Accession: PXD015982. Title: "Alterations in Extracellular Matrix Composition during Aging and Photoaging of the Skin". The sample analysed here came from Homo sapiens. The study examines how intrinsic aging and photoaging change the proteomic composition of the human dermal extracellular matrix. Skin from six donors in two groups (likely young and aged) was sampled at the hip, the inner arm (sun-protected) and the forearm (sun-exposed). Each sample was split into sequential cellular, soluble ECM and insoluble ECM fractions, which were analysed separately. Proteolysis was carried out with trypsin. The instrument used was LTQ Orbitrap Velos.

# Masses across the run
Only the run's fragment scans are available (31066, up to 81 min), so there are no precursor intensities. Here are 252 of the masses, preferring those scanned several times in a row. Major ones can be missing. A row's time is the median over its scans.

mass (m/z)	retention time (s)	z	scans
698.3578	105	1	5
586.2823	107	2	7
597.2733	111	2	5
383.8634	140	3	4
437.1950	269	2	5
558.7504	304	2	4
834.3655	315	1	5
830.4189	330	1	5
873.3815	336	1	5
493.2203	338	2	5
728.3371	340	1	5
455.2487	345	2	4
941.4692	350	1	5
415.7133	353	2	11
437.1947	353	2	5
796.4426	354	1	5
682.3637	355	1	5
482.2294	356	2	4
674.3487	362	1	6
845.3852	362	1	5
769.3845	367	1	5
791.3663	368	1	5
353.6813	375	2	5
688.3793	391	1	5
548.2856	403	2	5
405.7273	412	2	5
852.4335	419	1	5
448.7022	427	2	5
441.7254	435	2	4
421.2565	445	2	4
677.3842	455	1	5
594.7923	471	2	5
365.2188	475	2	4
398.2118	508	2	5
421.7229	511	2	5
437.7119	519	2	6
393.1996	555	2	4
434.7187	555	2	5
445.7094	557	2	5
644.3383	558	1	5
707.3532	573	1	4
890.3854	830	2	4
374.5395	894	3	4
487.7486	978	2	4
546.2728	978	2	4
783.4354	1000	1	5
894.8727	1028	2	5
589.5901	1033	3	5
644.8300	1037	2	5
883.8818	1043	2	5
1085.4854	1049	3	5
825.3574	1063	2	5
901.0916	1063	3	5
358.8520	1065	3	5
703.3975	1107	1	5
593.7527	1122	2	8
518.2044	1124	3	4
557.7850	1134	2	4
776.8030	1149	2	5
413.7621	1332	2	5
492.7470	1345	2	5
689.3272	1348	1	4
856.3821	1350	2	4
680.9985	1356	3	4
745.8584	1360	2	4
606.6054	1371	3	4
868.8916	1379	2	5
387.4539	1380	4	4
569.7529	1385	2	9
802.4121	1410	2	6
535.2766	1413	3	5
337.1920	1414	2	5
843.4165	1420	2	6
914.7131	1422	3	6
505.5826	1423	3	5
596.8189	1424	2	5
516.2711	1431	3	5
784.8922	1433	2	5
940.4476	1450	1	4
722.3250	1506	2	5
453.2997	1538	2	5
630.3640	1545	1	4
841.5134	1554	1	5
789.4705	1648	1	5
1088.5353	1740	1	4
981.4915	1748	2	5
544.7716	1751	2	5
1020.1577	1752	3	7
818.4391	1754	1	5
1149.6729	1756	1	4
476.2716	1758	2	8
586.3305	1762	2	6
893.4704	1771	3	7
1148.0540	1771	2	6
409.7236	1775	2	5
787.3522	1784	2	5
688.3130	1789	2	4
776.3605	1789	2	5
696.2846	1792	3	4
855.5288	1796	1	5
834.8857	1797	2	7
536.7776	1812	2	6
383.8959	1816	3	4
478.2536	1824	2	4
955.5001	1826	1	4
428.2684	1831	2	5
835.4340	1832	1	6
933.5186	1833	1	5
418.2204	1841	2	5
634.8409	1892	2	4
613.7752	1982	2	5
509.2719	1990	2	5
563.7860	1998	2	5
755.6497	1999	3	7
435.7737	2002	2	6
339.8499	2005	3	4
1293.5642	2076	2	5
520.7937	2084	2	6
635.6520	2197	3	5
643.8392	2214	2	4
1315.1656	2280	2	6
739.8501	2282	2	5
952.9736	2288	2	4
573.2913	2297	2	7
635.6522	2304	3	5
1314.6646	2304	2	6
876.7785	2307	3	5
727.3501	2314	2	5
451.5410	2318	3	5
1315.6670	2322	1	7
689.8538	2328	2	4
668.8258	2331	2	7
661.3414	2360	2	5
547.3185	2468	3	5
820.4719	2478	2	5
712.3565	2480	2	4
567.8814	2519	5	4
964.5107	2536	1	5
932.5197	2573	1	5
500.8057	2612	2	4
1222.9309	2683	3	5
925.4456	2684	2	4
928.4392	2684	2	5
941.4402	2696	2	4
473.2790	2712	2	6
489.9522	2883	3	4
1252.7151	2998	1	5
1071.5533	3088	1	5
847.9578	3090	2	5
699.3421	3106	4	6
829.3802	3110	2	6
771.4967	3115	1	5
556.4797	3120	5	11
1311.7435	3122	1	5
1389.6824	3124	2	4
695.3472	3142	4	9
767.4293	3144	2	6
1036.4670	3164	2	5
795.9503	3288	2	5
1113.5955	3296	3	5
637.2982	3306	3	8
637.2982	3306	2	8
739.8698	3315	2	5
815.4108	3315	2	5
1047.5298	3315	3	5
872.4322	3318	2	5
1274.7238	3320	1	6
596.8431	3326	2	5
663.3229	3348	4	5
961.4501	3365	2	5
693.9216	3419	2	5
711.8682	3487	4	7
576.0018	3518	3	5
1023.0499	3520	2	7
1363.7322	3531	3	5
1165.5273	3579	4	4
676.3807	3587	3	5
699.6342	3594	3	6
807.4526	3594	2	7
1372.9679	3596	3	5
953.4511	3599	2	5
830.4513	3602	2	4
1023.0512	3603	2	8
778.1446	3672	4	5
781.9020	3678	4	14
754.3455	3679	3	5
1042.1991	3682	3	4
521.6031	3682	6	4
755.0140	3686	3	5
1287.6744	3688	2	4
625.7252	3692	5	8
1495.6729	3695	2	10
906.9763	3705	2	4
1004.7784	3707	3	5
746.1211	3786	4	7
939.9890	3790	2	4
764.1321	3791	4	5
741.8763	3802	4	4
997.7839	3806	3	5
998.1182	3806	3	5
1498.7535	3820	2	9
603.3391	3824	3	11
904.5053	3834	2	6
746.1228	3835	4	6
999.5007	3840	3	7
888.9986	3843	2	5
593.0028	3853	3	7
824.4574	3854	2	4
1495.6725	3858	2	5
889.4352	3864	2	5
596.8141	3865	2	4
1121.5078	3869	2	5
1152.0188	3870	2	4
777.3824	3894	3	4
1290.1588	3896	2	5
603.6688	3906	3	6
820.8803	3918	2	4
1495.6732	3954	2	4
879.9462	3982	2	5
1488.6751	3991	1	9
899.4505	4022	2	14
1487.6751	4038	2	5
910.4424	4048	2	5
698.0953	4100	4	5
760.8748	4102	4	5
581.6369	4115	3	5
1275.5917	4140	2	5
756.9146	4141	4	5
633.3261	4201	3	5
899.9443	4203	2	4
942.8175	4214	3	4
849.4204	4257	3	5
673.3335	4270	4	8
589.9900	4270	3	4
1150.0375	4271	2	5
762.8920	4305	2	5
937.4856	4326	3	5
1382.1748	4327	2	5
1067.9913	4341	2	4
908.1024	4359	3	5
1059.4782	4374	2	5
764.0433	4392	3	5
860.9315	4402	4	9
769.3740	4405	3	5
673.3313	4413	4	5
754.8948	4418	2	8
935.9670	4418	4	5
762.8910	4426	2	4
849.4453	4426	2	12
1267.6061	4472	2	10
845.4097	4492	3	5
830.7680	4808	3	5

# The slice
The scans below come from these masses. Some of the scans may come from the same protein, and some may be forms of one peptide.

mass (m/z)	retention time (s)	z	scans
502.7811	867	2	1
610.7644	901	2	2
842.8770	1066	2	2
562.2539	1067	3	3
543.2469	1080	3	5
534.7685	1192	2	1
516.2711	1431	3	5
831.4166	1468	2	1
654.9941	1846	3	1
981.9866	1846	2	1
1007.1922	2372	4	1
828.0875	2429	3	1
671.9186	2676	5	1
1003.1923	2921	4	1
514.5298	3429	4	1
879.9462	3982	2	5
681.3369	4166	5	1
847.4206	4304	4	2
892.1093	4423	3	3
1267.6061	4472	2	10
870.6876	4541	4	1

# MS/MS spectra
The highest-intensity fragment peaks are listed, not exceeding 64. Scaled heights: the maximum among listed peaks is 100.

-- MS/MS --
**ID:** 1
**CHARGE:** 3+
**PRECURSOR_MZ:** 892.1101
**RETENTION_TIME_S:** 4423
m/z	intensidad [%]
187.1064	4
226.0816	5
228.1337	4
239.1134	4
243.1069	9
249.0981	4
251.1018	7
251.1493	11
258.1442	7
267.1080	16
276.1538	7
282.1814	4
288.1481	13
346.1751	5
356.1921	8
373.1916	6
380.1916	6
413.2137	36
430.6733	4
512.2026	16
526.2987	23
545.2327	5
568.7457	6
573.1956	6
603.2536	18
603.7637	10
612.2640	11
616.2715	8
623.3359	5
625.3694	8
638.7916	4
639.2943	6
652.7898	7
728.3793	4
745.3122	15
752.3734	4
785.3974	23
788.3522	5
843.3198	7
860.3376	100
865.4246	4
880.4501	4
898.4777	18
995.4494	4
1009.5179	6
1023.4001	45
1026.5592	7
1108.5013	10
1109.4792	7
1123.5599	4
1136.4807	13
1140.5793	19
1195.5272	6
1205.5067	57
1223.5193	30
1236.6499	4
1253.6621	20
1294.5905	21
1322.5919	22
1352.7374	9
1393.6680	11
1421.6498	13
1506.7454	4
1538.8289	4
Call: RMPC[Carbamidomethyl]AEDYLSVVLNQLC[Carbamidomethyl]VLHEK
ID confidence: high
Close rivals: none close
Peak identities: y2 at 276.1538; y3 at 413.2137; y4 at 526.2987; y5 at 625.3694; y6 at 785.3974; y7 at 898.4777; y9 at 1140.5793; y10 at 1253.6621; y11 at 1352.7374; y13 at 1538.8289; b2 at 288.1481; b4 at 545.2327; b5 at 616.2715; b6 at 745.3122; b7 at 860.3376; b7++ at 430.6733; b8 at 1023.4001; b8++ at 512.2026; b9 at 1136.4807; b9++ at 568.7457; b10 at 1223.5193; b10++ at 612.2640; b11 at 1322.5919; b12 at 1421.6498; y2-H2O at 258.1442; y8-NH3 at 1009.5179; y9-NH3 at 1123.5599; y10-NH3 at 1236.6499; b7-NH3 at 843.3198; b10-H2O at 1205.5067; b10-H2O++ at 603.2536; b11-H2O++ at 652.7898; a10 at 1195.5272; a11 at 1294.5905; internal-SV at 187.1064; internal-LN at 228.1337; internal-HE-CO at 239.1134; internal-NQ at 243.1069; internal-HE-H2O at 249.0981; internal-LH at 251.1493; internal-HE at 267.1080; internal-LNQ at 356.1921; internal-LC[Carbamidomethyl]V at 373.1916; internal-LHE at 380.1916; internal-PC[Carbamidomethyl]AED at 573.1956

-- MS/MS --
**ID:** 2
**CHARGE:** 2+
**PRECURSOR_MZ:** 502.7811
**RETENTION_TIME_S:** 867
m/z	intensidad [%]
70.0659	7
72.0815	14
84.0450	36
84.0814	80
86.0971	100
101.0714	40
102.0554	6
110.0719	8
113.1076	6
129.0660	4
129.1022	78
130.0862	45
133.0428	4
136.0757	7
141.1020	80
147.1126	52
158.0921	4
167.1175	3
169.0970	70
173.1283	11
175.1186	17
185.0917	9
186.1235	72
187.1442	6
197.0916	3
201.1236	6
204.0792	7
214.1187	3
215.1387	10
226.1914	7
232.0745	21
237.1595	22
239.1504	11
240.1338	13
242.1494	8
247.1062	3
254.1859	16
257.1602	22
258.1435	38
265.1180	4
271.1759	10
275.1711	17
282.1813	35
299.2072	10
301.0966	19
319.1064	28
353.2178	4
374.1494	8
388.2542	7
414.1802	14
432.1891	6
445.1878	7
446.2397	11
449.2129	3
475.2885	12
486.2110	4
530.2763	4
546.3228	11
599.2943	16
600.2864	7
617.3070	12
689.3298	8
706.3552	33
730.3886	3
Call: LK[Carbamidomethyl]C[Carbamidomethyl]ASLQK
ID confidence: fairly high
Close rivals: none close
Peak identities: y1 at 147.1126; y2 at 275.1711; y3 at 388.2542; y4 at 475.2885; y5 at 546.3228; y6 at 706.3552; y7++ at 446.2397; b2 at 299.2072; b4 at 530.2763; b5 at 617.3070; b6 at 730.3886; y1-H2O at 129.1022; y1-NH3 at 130.0862; y2-H2O at 257.1602; y2-NH3 at 258.1435; y6-NH3 at 689.3298; b2-NH3 at 282.1813; b5-H2O at 599.2943; b5-NH3 at 600.2864; internal-C[Carbamidomethyl]AS-H2O at 301.0966; internal-C[Carbamidomethyl]AS at 319.1064; internal-C[Carbamidomethyl]ASL at 432.1891; Q-NH3 immonium at 84.0450; K-NH3 immonium at 84.0814; L/I immonium at 86.0971; Q immonium at 101.0714; C(cam) immonium at 133.0428

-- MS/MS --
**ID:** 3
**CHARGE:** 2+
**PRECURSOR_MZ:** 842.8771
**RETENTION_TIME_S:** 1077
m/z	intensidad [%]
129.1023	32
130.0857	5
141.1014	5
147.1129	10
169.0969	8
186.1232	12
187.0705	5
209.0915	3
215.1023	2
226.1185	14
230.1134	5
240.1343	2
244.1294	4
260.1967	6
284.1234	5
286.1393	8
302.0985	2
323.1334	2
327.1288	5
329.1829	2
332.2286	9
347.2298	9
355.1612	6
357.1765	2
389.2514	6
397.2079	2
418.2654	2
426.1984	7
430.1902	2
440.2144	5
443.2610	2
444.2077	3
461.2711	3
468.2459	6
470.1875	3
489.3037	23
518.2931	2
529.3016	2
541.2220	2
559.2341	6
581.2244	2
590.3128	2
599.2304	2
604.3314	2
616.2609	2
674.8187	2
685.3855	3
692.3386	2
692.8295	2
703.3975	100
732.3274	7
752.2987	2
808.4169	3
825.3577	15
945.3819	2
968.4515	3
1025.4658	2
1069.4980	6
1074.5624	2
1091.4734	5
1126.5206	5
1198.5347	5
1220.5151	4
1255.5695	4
Call: ADDK[Carbamidomethyl]ETC[Carbamidomethyl]FAEEGKK
ID confidence: very low
Close rivals: none close
Peak identities: y1 at 147.1129; y3 at 332.2286; y4 at 461.2711; y5 at 590.3128; y7 at 808.4169; y8 at 968.4515; y9 at 1069.4980; y10 at 1198.5347; y11++ at 692.3386; b2 at 187.0705; b3 at 302.0985; b5 at 616.2609; y1-H2O at 129.1023; y1-NH3 at 130.0857; y4-H2O at 443.2610; b4-NH3 at 470.1875; b5-NH3 at 599.2304

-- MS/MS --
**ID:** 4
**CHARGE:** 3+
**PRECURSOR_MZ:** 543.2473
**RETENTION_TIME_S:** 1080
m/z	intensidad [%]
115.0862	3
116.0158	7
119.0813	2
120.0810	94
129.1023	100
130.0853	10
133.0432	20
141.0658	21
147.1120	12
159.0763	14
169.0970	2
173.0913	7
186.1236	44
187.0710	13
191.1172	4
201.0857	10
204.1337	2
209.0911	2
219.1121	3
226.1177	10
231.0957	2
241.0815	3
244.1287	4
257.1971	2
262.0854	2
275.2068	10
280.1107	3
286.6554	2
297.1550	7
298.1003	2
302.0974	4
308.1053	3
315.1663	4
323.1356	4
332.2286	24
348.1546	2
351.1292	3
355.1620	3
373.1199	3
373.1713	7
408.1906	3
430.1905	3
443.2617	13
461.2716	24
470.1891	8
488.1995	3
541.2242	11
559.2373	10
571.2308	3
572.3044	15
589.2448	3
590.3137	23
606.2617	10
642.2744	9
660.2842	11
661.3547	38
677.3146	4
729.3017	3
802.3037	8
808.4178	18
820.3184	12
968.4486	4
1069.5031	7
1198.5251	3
Call: ADDKETC[Carbamidomethyl]FAEEGKK
ID confidence: high
Close rivals: none close
Peak identities: y1 at 147.1120; y2 at 275.2068; y3 at 332.2286; y4 at 461.2716; y5 at 590.3137; y6 at 661.3547; y7 at 808.4178; y8 at 968.4486; y9 at 1069.5031; y10 at 1198.5251; b2 at 187.0710; b3 at 302.0974; b4 at 430.1905; b5 at 559.2373; b6 at 660.2842; b7 at 820.3184; y1-H2O at 129.1023; y1-NH3 at 130.0853; y2-H2O at 257.1971; y4-H2O at 443.2617; y5-H2O at 572.3044; y5-H2O++ at 286.6554; b5-H2O at 541.2242; b6-H2O at 642.2744; b7-H2O at 802.3037; a2 at 159.0763; internal-AE-CO at 173.0913; internal-GK at 186.1236; internal-FA-CO at 191.1172; internal-AE at 201.0857; internal-FA at 219.1121; internal-ET at 231.0957; internal-DK at 244.1287; internal-TC[Carbamidomethyl] at 262.0854; internal-C[Carbamidomethyl]F-CO at 280.1107; internal-EGK-H2O at 297.1550; internal-C[Carbamidomethyl]F at 308.1053; internal-EGK at 315.1663; internal-FAE at 348.1546; internal-DKE-H2O at 355.1620; internal-DKE at 373.1713; internal-DDKE at 488.1995; F immonium at 120.0810; C(cam) immonium at 133.0432

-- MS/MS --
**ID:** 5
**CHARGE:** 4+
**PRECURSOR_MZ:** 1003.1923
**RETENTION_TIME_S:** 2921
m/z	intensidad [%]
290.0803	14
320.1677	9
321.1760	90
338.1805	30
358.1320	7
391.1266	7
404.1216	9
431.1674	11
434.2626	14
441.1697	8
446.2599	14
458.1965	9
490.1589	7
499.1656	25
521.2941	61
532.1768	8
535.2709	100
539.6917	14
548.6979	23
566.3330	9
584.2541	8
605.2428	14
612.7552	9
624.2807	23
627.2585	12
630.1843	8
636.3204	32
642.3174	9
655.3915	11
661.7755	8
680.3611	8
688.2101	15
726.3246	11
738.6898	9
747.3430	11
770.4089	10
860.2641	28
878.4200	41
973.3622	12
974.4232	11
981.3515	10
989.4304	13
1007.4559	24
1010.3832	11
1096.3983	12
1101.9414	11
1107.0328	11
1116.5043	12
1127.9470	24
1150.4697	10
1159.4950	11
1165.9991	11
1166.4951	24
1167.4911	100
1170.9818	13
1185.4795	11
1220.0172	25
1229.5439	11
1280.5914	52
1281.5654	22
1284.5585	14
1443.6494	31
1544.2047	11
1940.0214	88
Call: VHTEC[Carbamidomethyl]C[Carbamidomethyl]HGDLLEC[Carbamidomethyl]ADDRADLAKYIC[Carbamidomethyl]ENQDSISSK
ID confidence: high
Close rivals: none close
Peak identities: y3 at 321.1760; y4 at 434.2626; y5 at 521.2941; y6 at 636.3204; y8 at 878.4200; y9 at 1007.4559; y10 at 1167.4911; y10++ at 584.2541; y11 at 1280.5914; y12 at 1443.6494; y19++ at 1107.0328; b3 at 338.1805; b5 at 627.2585; b8 at 981.3515; b9 at 1096.3983; b9++ at 548.6979; b10++ at 605.2428; b11++ at 661.7755; b19++ at 1127.9470; b21++ at 1220.0172; y7-NH3 at 747.3430; y10-NH3 at 1150.4697; b3-H2O at 320.1677; b9-H2O++ at 539.6917; internal-EC[Carbamidomethyl] at 290.0803; internal-TEC[Carbamidomethyl] at 391.1266; internal-C[Carbamidomethyl]EN at 404.1216; internal-ADDR at 458.1965

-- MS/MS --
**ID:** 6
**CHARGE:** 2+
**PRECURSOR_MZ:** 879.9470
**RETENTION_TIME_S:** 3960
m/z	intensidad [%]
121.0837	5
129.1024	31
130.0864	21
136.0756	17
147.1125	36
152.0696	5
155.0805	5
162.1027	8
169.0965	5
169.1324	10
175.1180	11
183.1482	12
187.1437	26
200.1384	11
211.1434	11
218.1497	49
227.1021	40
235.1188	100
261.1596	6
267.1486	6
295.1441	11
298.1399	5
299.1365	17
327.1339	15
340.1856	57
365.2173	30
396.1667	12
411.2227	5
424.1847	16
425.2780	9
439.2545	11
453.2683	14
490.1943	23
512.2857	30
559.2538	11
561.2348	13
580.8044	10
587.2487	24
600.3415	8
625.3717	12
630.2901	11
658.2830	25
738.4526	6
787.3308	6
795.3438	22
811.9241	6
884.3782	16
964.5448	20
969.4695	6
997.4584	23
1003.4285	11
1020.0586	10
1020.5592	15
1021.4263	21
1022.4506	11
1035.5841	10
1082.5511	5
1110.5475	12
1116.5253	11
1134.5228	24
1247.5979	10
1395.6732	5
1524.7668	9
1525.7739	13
Call: unknown

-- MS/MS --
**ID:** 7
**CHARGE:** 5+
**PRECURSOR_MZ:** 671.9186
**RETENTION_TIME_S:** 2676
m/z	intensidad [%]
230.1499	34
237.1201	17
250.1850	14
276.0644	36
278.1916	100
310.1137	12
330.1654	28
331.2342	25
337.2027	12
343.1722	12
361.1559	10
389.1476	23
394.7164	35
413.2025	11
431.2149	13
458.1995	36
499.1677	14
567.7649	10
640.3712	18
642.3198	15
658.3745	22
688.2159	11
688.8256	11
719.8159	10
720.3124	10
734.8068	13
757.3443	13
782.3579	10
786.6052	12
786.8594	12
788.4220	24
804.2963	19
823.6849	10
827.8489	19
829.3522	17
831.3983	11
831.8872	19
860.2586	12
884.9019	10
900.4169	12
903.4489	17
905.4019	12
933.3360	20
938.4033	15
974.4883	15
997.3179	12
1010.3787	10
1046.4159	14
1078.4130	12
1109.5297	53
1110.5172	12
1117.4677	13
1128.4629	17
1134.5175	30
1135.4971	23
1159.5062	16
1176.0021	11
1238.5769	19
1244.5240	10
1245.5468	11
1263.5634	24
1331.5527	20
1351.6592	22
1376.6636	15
Call: LVTDLTKVHTEC[Carbamidomethyl]C[Carbamidomethyl]HGDLLEC[Carbamidomethyl]ADDRADLAK
ID confidence: fairly high
Close rivals: none close
Peak identities: y3 at 331.2342; y6++ at 337.2027; y7 at 788.4220; y7++ at 394.7164; y8 at 903.4489; y9 at 974.4883; y10 at 1134.5175; y10++ at 567.7649; y11 at 1263.5634; y12++ at 688.8256; y15++ at 831.3983; y21+++ at 829.3522; y11-H2O at 1245.5468; internal-HGD at 310.1137; internal-TDL at 330.1654; internal-DRA at 343.1722; internal-TDLT at 431.2149; internal-ADDR at 458.1995

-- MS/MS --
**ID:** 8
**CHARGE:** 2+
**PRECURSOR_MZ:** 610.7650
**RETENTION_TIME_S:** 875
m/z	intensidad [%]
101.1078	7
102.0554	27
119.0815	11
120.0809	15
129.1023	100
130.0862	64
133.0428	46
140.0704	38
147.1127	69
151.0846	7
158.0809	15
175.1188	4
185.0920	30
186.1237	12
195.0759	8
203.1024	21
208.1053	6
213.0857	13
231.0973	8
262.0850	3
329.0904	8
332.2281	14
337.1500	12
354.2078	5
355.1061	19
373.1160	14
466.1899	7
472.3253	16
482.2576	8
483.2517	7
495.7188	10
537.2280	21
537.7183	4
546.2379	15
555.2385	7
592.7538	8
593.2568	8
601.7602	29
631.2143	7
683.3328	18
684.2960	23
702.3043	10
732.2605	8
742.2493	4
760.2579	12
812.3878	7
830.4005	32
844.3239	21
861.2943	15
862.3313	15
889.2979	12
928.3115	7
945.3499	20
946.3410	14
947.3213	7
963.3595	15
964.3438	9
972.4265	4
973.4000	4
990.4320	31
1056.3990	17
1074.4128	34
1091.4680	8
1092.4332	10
Call: ETC[Carbamidomethyl]FAEEGKK, carrying a sodium ion in place of a proton (+21.982 Da) at an undetermined site
ID confidence: fairly high
Close rivals: none close
Peak identities: y1 at 147.1127; y3 at 332.2281; y4 at 483.2517; y6 at 683.3328; y7 at 830.4005; y8 at 990.4320; y8++ at 495.7188; y9 at 1091.4680; y9++ at 546.2379; b2 at 231.0973; b7 at 889.2979; b9 at 1074.4128; y1-H2O at 129.1023; y1-NH3 at 130.0862; y7-H2O at 812.3878; y8-H2O at 972.4265; y8-NH3 at 973.4000; b2-H2O at 213.0857; b3-H2O at 373.1160; b8-H2O at 928.3115; b9-H2O at 1056.3990; a1 at 102.0554; a2 at 203.1024; parent-H2O++ at 601.7602; internal-GK at 186.1237; internal-TC[Carbamidomethyl] at 262.0850; internal-E[Cation:Na]GK at 337.1500; internal-EE[Cation:Na]GK at 466.1899; K immonium at 101.1078; F immonium at 120.0809; C(cam) immonium at 133.0428

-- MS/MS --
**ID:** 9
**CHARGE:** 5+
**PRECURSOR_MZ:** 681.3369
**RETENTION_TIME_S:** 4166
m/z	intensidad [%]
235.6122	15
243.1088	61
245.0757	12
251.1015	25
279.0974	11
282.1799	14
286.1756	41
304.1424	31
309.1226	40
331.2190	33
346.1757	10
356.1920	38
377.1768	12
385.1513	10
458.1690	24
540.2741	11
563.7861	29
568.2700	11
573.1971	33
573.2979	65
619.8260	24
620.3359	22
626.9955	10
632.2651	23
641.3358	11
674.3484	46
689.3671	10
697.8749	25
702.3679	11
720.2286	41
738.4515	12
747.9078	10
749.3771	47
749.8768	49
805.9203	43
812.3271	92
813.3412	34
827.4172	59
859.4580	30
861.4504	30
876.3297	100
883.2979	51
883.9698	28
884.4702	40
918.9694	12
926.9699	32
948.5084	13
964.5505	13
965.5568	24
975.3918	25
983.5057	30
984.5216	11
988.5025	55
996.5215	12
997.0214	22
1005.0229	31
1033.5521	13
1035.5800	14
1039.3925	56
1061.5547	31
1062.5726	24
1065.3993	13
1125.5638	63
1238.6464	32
Call: RM[Oxidation]PC[Carbamidomethyl]AEDYLSVVLNQLC[Carbamidomethyl]VLHEK[Carbamidomethyl]TPVSDR
ID confidence: medium
Close rivals: RMP[Oxidation]C[Carbamidomethyl]AEDYLSVVLNQLC[Carbamidomethyl]VLHEK[Carbamidomethyl]TPVSDR - very low
The site of the modification is ambiguous.
Peak identities under the best match: y3 at 377.1768; y5 at 573.2979; y6 at 674.3484; y7 at 859.4580; y8 at 988.5025; y9 at 1125.5638; y10 at 1238.6464; y10++ at 619.8260; y12++ at 749.3771; y13++ at 805.9203; y15++ at 926.9699; y16++ at 983.5057; b2 at 304.1424; b5 at 632.2651; b7 at 876.3297; b8 at 1039.3925; b8-CH4SO at 975.3918; internal-SVV at 286.1756; internal-LNQ at 356.1920; internal-PC[Carbamidomethyl]AE at 458.1690; internal-PC[Carbamidomethyl]AED at 573.1971; y12++ isotope at 749.8768

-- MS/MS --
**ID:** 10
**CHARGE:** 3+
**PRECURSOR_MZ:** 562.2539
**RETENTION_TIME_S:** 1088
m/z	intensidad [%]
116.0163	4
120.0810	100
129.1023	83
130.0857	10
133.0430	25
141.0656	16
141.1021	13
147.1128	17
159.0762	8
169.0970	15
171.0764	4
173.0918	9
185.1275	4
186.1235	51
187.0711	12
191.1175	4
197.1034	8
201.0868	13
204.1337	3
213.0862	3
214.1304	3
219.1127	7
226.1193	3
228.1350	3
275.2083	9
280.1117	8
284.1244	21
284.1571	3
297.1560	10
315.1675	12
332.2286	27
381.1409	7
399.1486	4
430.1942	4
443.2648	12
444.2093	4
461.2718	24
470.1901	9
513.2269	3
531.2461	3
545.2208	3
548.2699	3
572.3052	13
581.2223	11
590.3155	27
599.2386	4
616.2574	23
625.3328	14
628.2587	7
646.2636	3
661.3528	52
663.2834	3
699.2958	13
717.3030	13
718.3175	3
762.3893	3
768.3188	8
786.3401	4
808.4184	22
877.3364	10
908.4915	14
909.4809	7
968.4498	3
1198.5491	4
Relative to scan 4, this peptide measures about 57.02 Da heavier. Shared peaks include that scan's y2, y3, y4, y5, y6, y7, y8 and y10. Moved by the same mass: scan 4's b5 to 616.2574, b6 to 717.3030, b7 to 877.3364.
Call: ADDK[Carbamidomethyl]ETC[Carbamidomethyl]FAEEGKK
ID confidence: medium
Close rivals: [Carbamidomethyl]-ADDKETC[Carbamidomethyl]FAEEGKK - very low
The site of the modification is ambiguous.
Peak identities under the best match: y1 at 147.1128; y2 at 275.2083; y3 at 332.2286; y4 at 461.2718; y5 at 590.3155; y6 at 661.3528; y7 at 808.4184; y8 at 968.4498; y10 at 1198.5491; b2 at 187.0711; b5 at 616.2574; b6 at 717.3030; b7 at 877.3364; y1-H2O at 129.1023; y1-NH3 at 130.0857; y4-H2O at 443.2648; y5-H2O at 572.3052; b4-NH3 at 470.1901; b5-NH3 at 599.2386; b6-H2O at 699.2958; a2 at 159.0762; internal-AE-CO at 173.0918; internal-GK at 186.1235; internal-FA-CO at 191.1175; internal-AE at 201.0868; internal-FA at 219.1127; internal-K[Carbamidomethyl]E-H2O at 297.1560; internal-K[Carbamidomethyl]E at 315.1675; internal-DK[Carbamidomethyl]E at 430.1942; internal-EEGK at 444.2093; internal-DDK[Carbamidomethyl]E at 545.2208; F immonium at 120.0810; C(cam) immonium at 133.0430

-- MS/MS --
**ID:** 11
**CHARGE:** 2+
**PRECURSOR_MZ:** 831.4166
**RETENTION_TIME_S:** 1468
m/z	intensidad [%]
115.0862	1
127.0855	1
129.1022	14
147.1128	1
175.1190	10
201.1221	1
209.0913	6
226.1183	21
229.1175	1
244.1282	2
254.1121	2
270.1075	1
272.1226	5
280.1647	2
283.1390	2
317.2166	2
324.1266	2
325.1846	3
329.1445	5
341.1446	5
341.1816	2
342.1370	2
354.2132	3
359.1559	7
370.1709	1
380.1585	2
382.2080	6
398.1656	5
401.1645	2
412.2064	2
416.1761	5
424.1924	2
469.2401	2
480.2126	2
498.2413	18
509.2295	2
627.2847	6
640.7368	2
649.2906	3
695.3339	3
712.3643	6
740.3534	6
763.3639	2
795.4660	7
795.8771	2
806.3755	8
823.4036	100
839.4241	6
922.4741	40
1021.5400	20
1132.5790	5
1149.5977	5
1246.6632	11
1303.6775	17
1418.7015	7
Call: DKDGPQVVPVEGHER
ID confidence: high
Close rivals: none close
Peak identities: y1 at 175.1190; y4 at 498.2413; y5 at 627.2847; y7 at 823.4036; y7++ at 412.2064; y8 at 922.4741; y9 at 1021.5400; y10 at 1149.5977; y11 at 1246.6632; y12 at 1303.6775; y13 at 1418.7015; b2 at 244.1282; b3 at 359.1559; b4 at 416.1761; b7 at 740.3534; b8 at 839.4241; y3-NH3 at 424.1924; y7-NH3 at 806.3755; y10-NH3 at 1132.5790; b2-H2O at 226.1183; b3-H2O at 341.1446; b4-H2O at 398.1656; a7 at 712.3643; internal-VE-CO at 201.1221; internal-VE at 229.1175; internal-DGP at 270.1075; internal-GPQ at 283.1390; internal-PQV at 325.1846; internal-GPQV at 382.2080; internal-PVEGHE at 649.2906

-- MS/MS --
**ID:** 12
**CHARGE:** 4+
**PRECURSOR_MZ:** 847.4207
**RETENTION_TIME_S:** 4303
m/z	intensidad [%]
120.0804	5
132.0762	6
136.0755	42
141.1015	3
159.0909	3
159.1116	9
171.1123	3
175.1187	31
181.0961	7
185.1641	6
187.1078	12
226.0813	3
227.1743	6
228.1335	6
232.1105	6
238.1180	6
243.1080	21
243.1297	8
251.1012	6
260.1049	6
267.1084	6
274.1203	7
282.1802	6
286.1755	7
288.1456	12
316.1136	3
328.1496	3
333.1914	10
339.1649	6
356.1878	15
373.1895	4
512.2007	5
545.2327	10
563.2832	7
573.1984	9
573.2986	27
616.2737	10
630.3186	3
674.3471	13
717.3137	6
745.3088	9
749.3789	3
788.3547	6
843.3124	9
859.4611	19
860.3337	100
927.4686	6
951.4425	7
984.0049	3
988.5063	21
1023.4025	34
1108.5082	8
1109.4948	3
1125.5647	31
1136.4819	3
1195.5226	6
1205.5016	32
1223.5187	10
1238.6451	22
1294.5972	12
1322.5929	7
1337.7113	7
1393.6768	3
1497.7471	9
Against scan 1, this peptide measures about 712.35 Da heavier. Shared peaks include that scan's b5, b6, b7, b8, b8++, b9, b10 and b11. Shifted by that mass: scan 1's y2 to 988.5063 (y8 here), y3 to 1125.5647 (y9 here), y4 to 1238.6451 (y10 here), y5 to 1337.7113 (y11 here), y6 to 1497.7471 (y12 here).
Call: RMPC[Carbamidomethyl]AEDYLSVVLNQLC[Carbamidomethyl]VLHEK[Carbamidomethyl]TPVSDR
ID confidence: fairly high
Close rivals: none close
Peak identities: y1 at 175.1187; y5 at 573.2986; y6 at 674.3471; y7 at 859.4611; y8 at 988.5063; y9 at 1125.5647; y9++ at 563.2832; y10 at 1238.6451; y11 at 1337.7113; y12 at 1497.7471; y12++ at 749.3789; b2 at 288.1456; b4 at 545.2327; b5 at 616.2737; b6 at 745.3088; b7 at 860.3337; b8 at 1023.4025; b8++ at 512.2007; b9 at 1136.4819; b10 at 1223.5187; b11 at 1322.5929; b7-NH3 at 843.3124; b10-H2O at 1205.5016; a6 at 717.3137; a10 at 1195.5226; a11 at 1294.5972; internal-SV-CO at 159.1116; internal-SV at 187.1078; internal-LN at 228.1335; internal-C[Carbamidomethyl]V-CO at 232.1105; internal-NQ at 243.1080; internal-C[Carbamidomethyl]V at 260.1049; internal-HE at 267.1084; internal-LC[Carbamidomethyl] at 274.1203; internal-SVV at 286.1755; internal-AED at 316.1136; internal-LC[Carbamidomethyl]V at 373.1895; internal-PC[Carbamidomethyl]AED at 573.1984; Y immonium at 136.0755

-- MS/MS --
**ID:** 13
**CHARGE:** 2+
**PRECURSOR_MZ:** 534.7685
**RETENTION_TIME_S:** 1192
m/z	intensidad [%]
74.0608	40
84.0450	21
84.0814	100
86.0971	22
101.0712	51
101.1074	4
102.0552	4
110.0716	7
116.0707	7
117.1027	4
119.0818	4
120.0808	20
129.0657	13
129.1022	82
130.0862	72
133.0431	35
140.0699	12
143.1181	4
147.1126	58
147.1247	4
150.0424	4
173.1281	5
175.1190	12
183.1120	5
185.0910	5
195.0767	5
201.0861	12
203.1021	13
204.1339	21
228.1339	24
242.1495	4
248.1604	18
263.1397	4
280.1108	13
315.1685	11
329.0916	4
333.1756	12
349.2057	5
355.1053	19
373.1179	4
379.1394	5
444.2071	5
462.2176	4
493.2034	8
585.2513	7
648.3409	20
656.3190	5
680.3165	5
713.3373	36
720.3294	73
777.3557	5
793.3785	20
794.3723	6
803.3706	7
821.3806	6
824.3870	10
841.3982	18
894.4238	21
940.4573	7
Call: GAVQGGLDTTK and a sodium ion in place of a proton (+21.982 Da), position not fixed by the fragments
ID confidence: fairly high
Close rivals: none close
Peak identities: y1 at 147.1126; y2 at 248.1604; y3 at 349.2057; y6 at 656.3190; y7 at 713.3373; y8 at 841.3982; y9 at 940.4573; b2 at 129.0657; b3 at 228.1339; b8 at 720.3294; b9 at 821.3806; y1-H2O at 129.1022; y1-NH3 at 130.0862; y8-NH3 at 824.3870; y9-NH3++ at 462.2176; b9-H2O at 803.3706; a2 at 101.0712; a9 at 793.3785; internal-TT-H2O at 185.0910; internal-TT at 203.1021; T immonium at 74.0608; Q-NH3 immonium at 84.0450; K-NH3 immonium at 84.0814; L/I immonium at 86.0971; K immonium at 101.1074

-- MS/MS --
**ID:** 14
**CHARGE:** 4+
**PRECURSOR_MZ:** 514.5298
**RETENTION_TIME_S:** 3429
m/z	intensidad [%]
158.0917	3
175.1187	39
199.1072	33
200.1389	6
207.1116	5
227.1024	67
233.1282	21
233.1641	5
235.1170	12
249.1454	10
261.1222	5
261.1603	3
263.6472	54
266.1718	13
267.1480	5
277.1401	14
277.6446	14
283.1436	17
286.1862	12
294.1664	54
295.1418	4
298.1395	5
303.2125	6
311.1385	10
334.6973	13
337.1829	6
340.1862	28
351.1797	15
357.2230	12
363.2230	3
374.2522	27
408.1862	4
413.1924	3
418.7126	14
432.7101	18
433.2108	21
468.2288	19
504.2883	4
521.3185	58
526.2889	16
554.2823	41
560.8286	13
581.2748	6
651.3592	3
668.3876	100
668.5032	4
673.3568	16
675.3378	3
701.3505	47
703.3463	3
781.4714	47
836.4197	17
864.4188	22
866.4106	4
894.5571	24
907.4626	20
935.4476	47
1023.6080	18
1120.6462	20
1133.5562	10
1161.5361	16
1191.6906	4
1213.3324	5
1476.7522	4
Call: RHPYFYAPELLFFAKR
ID confidence: high
Close rivals: none close
Peak identities: y1 at 175.1187; y2 at 303.2125; y3 at 374.2522; y4 at 521.3185; y4++ at 261.1603; y5 at 668.3876; y5++ at 334.6973; y6 at 781.4714; y7 at 894.5571; y8 at 1023.6080; y9 at 1120.6462; y9++ at 560.8286; y10 at 1191.6906; b2 at 294.1664; b4 at 554.2823; b4++ at 277.6446; b5 at 701.3505; b5++ at 351.1797; b6 at 864.4188; b6++ at 432.7101; b7 at 935.4476; b7++ at 468.2288; b9 at 1161.5361; b9++ at 581.2748; y1-NH3 at 158.0917; y2-NH3 at 286.1862; y3-NH3 at 357.2230; y4-NH3 at 504.2883; y5-NH3 at 651.3592; b2-NH3 at 277.1401; a2 at 266.1718; a3 at 363.2230; a4 at 526.2889; a5 at 673.3568; a6 at 836.4197; a9 at 1133.5562; internal-PE-CO at 199.1072; internal-AK at 200.1389; internal-PE at 227.1024; internal-PY-CO at 233.1282; internal-HP at 235.1170; internal-PY at 261.1222; internal-FF-CO at 267.1480; internal-YF-CO at 283.1436; internal-FF at 295.1418; internal-APE at 298.1395; internal-YF at 311.1385; internal-PEL at 340.1862

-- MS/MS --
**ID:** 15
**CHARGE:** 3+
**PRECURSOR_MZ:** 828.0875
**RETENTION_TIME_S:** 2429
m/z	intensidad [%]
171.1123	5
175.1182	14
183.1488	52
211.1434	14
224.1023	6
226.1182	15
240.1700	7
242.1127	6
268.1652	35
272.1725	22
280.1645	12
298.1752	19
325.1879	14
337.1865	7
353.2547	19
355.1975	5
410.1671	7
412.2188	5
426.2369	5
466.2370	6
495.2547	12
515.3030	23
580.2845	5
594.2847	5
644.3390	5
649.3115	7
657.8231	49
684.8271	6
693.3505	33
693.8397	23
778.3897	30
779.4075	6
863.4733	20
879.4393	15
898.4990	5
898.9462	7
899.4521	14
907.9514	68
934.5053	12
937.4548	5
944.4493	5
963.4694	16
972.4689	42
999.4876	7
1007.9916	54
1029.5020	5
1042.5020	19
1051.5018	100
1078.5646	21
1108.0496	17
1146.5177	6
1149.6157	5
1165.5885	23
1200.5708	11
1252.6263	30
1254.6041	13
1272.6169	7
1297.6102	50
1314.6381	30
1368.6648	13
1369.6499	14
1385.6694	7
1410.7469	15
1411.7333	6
Call: LGPLSAEGTTGLAPAGQTSEESRPR
ID confidence: high
Close rivals: none close
Peak identities: y1 at 175.1182; y2 at 272.1725; y4 at 515.3030; y5 at 644.3390; y12 at 1314.6381; y12++ at 657.8231; y13 at 1385.6694; y15++ at 778.3897; y17++ at 879.4393; y18++ at 907.9514; y19++ at 972.4689; y20++ at 1007.9916; y21++ at 1051.5018; y22++ at 1108.0496; b2 at 171.1123; b3 at 268.1652; y8-NH3 at 944.4493; y12-NH3 at 1297.6102; y12-NH3++ at 649.3115; y13-NH3++ at 684.8271; y18-H2O++ at 898.9462; y19-H2O++ at 963.4694; y20-NH3++ at 999.4876; y21-H2O++ at 1042.5020; a3 at 240.1700; internal-PL-CO at 183.1488; internal-PL at 211.1434; internal-PAG at 226.1182; internal-PLS-H2O at 280.1645; internal-PLS at 298.1752; internal-GPLS at 355.1975; y18-H2O++ isotope at 899.4521

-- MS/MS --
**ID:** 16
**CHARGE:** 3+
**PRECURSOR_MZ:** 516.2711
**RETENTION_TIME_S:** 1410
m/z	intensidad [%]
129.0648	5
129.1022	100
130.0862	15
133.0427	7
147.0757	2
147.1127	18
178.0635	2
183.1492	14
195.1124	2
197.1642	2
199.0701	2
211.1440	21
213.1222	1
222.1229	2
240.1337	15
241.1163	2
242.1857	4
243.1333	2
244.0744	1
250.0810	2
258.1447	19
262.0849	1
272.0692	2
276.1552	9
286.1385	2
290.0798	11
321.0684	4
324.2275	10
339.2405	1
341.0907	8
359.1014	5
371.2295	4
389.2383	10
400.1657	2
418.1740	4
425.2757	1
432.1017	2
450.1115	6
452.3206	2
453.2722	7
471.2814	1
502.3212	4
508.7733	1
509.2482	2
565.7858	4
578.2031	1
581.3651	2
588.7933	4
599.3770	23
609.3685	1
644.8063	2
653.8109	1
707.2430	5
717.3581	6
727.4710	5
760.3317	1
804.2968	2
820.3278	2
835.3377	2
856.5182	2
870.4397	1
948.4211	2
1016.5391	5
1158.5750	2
Call: LKEC[Carbamidomethyl]C[Carbamidomethyl]EKPLLEK
ID confidence: high
Close rivals: none close
Peak identities: y1 at 147.1127; y2 at 276.1552; y3 at 389.2383; y4 at 502.3212; y5 at 599.3770; y6 at 727.4710; y7 at 856.5182; y8 at 1016.5391; y8++ at 508.7733; y9++ at 588.7933; y11++ at 717.3581; b2 at 242.1857; b3 at 371.2295; b6 at 820.3278; b7 at 948.4211; b9 at 1158.5750; y1-H2O at 129.1022; y1-NH3 at 130.0862; y2-H2O at 258.1447; y5-H2O at 581.3651; y10-NH3++ at 644.8063; internal-PLL at 324.2275; internal-KPL at 339.2405; internal-KEC[Carbamidomethyl]-H2O at 400.1657; internal-KEC[Carbamidomethyl] at 418.1740; internal-EC[Carbamidomethyl]C[Carbamidomethyl]-H2O at 432.1017; internal-EC[Carbamidomethyl]C[Carbamidomethyl] at 450.1115; internal-KPLL at 452.3206; internal-PLLE at 453.2722; internal-KEC[Carbamidomethyl]C[Carbamidomethyl] at 578.2031; C(cam) immonium at 133.0427

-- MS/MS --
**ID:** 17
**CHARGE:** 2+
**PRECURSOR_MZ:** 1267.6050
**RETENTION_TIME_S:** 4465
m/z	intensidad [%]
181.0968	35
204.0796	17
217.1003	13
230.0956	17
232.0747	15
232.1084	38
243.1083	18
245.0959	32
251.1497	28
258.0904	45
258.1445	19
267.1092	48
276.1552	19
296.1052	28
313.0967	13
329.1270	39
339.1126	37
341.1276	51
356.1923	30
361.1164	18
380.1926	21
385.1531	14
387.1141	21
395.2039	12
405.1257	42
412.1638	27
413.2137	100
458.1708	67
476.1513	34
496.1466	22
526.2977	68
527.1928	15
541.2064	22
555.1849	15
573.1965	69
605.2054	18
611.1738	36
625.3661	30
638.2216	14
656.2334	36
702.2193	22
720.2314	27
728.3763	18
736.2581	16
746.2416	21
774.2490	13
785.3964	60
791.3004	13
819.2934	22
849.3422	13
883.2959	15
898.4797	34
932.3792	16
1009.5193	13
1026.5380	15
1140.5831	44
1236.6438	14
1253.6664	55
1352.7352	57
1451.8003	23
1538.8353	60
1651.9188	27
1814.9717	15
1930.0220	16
Against scan 1, this peptide measures about 140.11 Da lighter. The peaks in common include scan 1's y4, y5, y6, y7, y9, y10, y11 and y13. Shifted by that mass: scan 1's b4 to 405.1257 (b3 here), b6 to 605.2054 (b5 here), b7 to 720.2314 (b6 here), b8 to 883.2959 (b7 here).
Call: M[Oxidation]PC[Carbamidomethyl]AEDYLSVVLNQLC[Carbamidomethyl]VLHEK
ID confidence: high
Close rivals: none close
Peak identities: y2 at 276.1552; y3 at 413.2137; y4 at 526.2977; y5 at 625.3661; y6 at 785.3964; y7 at 898.4797; y8 at 1026.5380; y9 at 1140.5831; y10 at 1253.6664; y11 at 1352.7352; y12 at 1451.8003; y13 at 1538.8353; y14 at 1651.9188; y15 at 1814.9717; y16 at 1930.0220; b2 at 245.0959; b3 at 405.1257; b5 at 605.2054; b6 at 720.2314; b7 at 883.2959; y2-H2O at 258.1445; y3-H2O at 395.2039; y8-NH3 at 1009.5193; y10-NH3 at 1236.6438; b2-CH4SO at 181.0968; b3-CH4SO at 341.1276; b3-H2O at 387.1141; b4-CH4SO at 412.1638; b5-CH4SO at 541.2064; b6-CH4SO at 656.2334; b6-H2O at 702.2193; b7-CH4SO at 819.2934; b8-CH4SO at 932.3792; a2 at 217.1003; internal-C[Carbamidomethyl]A-CO at 204.0796; internal-PC[Carbamidomethyl]-CO at 230.0956; internal-C[Carbamidomethyl]A at 232.0747; internal-NQ at 243.1083; internal-LH at 251.1497; internal-PC[Carbamidomethyl] at 258.0904; internal-HE at 267.1092; internal-PC[Carbamidomethyl]A at 329.1270; internal-LNQ at 356.1923; internal-C[Carbamidomethyl]AE at 361.1164; internal-LHE at 380.1926; internal-PC[Carbamidomethyl]AE at 458.1708; internal-PC[Carbamidomethyl]AED at 573.1965; internal-PC[Carbamidomethyl]AEDY at 736.2581

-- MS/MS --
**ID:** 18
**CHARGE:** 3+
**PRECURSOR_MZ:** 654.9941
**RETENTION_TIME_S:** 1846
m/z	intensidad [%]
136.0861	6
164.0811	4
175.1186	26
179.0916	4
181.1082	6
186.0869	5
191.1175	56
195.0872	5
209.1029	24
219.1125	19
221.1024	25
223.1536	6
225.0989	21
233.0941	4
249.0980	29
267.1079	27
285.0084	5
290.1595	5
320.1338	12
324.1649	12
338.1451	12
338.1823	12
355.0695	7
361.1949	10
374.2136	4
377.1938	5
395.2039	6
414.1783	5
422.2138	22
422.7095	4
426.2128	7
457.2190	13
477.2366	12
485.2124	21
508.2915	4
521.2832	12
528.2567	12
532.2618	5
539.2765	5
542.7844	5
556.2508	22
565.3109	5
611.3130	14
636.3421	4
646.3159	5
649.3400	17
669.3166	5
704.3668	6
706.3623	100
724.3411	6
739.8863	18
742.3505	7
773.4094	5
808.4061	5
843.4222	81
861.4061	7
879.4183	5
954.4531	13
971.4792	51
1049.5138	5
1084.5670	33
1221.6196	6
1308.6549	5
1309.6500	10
Call: AFEHAVSHLQHGQFQAR
ID confidence: high
Close rivals: none close
Peak identities: y1 at 175.1186; y3 at 374.2136; y4 at 521.2832; y5 at 649.3400; y6 at 706.3623; y7 at 843.4222; y7++ at 422.2138; y8 at 971.4792; y9 at 1084.5670; y9++ at 542.7844; y10 at 1221.6196; y10++ at 611.3130; y11 at 1308.6549; y12++ at 704.3668; y13++ at 739.8863; y14++ at 808.4061; y14+++ at 539.2765; b2 at 219.1125; b4 at 485.2124; b5 at 556.2508; b7 at 742.3505; b8 at 879.4183; y8-NH3 at 954.4531; y11-NH3++ at 646.3159; b7-H2O at 724.3411; b8-H2O at 861.4061; a2 at 191.1175; a4 at 457.2190; a5 at 528.2567; internal-HA-CO at 181.1082; internal-GQ at 186.0869; internal-HG at 195.0872; internal-HA at 209.1029; internal-SH at 225.0989; internal-EH-H2O at 249.0980; internal-EH at 267.1079; internal-EHA-H2O at 320.1338; internal-VSH at 324.1649; internal-EHA at 338.1451; internal-SHL at 338.1823; internal-HAVS at 395.2039; internal-FEH at 414.1783

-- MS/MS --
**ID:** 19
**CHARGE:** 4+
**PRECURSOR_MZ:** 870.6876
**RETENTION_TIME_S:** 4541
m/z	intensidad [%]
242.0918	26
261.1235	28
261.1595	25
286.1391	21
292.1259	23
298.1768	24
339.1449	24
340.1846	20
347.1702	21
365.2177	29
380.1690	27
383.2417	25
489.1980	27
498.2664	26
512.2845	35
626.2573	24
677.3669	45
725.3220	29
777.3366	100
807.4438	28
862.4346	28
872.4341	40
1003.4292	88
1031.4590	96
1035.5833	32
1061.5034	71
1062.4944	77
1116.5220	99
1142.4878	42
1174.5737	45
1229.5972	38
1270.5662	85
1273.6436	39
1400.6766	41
Call: DLGEENFK[Carbamidomethyl]ALVLIAFAQYLQQC[Carbamidomethyl]PFEDHVK
ID confidence: very low
Close rivals: none close
Peak identities: y3 at 383.2417; y4 at 498.2664; y8 at 1031.4590; y11 at 1400.6766; b3 at 286.1391; b9 at 1061.5034; b10 at 1174.5737; b11 at 1273.6436; y9-NH3 at 1142.4878; y10-NH3 at 1270.5662; internal-FAQ at 347.1702; internal-PFED at 489.1980; internal-PFEDH at 626.2573; internal-PFEDHV at 725.3220

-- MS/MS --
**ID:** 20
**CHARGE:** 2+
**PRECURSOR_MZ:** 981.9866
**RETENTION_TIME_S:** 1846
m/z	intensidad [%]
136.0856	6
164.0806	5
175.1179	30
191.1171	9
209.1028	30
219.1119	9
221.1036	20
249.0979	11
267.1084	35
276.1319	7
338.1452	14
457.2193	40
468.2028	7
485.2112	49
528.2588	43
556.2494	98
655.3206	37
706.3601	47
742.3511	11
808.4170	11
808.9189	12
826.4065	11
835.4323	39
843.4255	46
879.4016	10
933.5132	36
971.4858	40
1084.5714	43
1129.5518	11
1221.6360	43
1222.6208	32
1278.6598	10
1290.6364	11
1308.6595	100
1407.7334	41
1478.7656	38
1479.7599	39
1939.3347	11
Same neutral mass as scan 18, at another charge and at about the same time. Recurring here: scan 18's y1, y6, y7, y8, y9, y10, y11 and y14++.
Call: AFEHAVSHLQHGQFQAR
ID confidence: high
Close rivals: none close
Peak identities: y1 at 175.1179; y6 at 706.3601; y7 at 843.4255; y8 at 971.4858; y9 at 1084.5714; y10 at 1221.6360; y11 at 1308.6595; y12 at 1407.7334; y13 at 1478.7656; y14++ at 808.4170; b2 at 219.1119; b4 at 485.2112; b5 at 556.2494; b6 at 655.3206; b7 at 742.3511; b8 at 879.4016; y7-NH3 at 826.4065; y11-H2O at 1290.6364; a2 at 191.1171; a4 at 457.2193; a5 at 528.2588; internal-HA at 209.1028; internal-EH-H2O at 249.0979; internal-EH at 267.1084; internal-EHA at 338.1452; y14++ isotope at 808.9189; y13 isotope at 1479.7599

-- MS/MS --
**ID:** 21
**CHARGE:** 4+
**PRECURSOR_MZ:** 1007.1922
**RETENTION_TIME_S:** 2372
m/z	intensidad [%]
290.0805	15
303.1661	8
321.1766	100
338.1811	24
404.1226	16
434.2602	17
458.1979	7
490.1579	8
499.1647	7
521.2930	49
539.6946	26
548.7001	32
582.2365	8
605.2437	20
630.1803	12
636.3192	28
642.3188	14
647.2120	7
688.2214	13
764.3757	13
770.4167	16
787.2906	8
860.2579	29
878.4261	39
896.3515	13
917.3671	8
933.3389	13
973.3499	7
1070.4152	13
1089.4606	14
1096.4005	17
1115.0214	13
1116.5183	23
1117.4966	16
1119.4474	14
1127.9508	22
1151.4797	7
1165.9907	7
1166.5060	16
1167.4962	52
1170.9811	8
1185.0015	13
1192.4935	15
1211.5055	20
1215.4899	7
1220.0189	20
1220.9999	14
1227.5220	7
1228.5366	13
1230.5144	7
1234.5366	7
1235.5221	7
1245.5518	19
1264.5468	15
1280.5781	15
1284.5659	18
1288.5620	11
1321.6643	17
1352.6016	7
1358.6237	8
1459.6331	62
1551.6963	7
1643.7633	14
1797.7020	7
Call: unassigned

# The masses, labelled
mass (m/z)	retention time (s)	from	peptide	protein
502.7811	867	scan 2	LK[Carbamidomethyl]C[Carbamidomethyl]ASLQK	ALB
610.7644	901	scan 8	ETC[Carbamidomethyl]FAEEGKK, carrying a sodium ion in place of a proton (+21.982 Da) at an undetermined site	ALB
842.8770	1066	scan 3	ADDK[Carbamidomethyl]ETC[Carbamidomethyl]FAEEGKK (only a guess)	ALB, if the peptide is right
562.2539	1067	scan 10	ADDK[Carbamidomethyl]ETC[Carbamidomethyl]FAEEGKK (uncertain)	ALB, if the peptide is right
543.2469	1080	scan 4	ADDKETC[Carbamidomethyl]FAEEGKK	ALB
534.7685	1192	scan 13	GAVQGGLDTTK, carrying a sodium ion in place of a proton (+21.982 Da) at an undetermined site	PLIN4
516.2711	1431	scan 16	LKEC[Carbamidomethyl]C[Carbamidomethyl]EKPLLEK	ALB
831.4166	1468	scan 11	DKDGPQVVPVEGHER	TNXB
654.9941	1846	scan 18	AFEHAVSHLQHGQFQAR	PLIN4
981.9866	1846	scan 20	AFEHAVSHLQHGQFQAR	PLIN4
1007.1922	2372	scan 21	unknown	-
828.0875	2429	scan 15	LGPLSAEGTTGLAPAGQTSEESRPR	TNXB (or a close relative)
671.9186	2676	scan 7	LVTDLTKVHTEC[Carbamidomethyl]C[Carbamidomethyl]HGDLLEC[Carbamidomethyl]ADDRADLAK	ALB
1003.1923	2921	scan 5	VHTEC[Carbamidomethyl]C[Carbamidomethyl]HGDLLEC[Carbamidomethyl]ADDRADLAKYIC[Carbamidomethyl]ENQDSISSK	ALB
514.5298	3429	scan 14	RHPYFYAPELLFFAKR	ALB
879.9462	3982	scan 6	unknown	-
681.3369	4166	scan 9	RM[Oxidation]PC[Carbamidomethyl]AEDYLSVVLNQLC[Carbamidomethyl]VLHEK[Carbamidomethyl]TPVSDR (site uncertain)	ALB
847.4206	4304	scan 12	RMPC[Carbamidomethyl]AEDYLSVVLNQLC[Carbamidomethyl]VLHEK[Carbamidomethyl]TPVSDR	ALB
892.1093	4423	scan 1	RMPC[Carbamidomethyl]AEDYLSVVLNQLC[Carbamidomethyl]VLHEK	ALB
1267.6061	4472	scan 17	M[Oxidation]PC[Carbamidomethyl]AEDYLSVVLNQLC[Carbamidomethyl]VLHEK	ALB
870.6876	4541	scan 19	DLGEENFK[Carbamidomethyl]ALVLIAFAQYLQQC[Carbamidomethyl]PFEDHVK (only a guess)	ALB, if the peptide is right

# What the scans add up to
- Scans 1, 2, 4, 5, 7, 8, 9, 12, 14, 16 and 17: 10 peptides of Albumin (ALB, P02768). These scans cover residues 169-184, 222-229, 258-310, 469-496 and 585-598 of its 609 residues. Scans 3, 10 and 19 may belong here too.
- Scans 11 and 15: 2 peptides of Tenascin-X (TNXB, P22105). These scans cover residues 1710-1724 and 3633-3657 of its 4244 residues. 1 of the peptides could also come from a close relative.
- Scans 13, 18 and 20: 2 peptides of Perilipin-4 (PLIN4, Q96Q06). These scans cover residues 482-492 and 1206-1222 of its 1371 residues.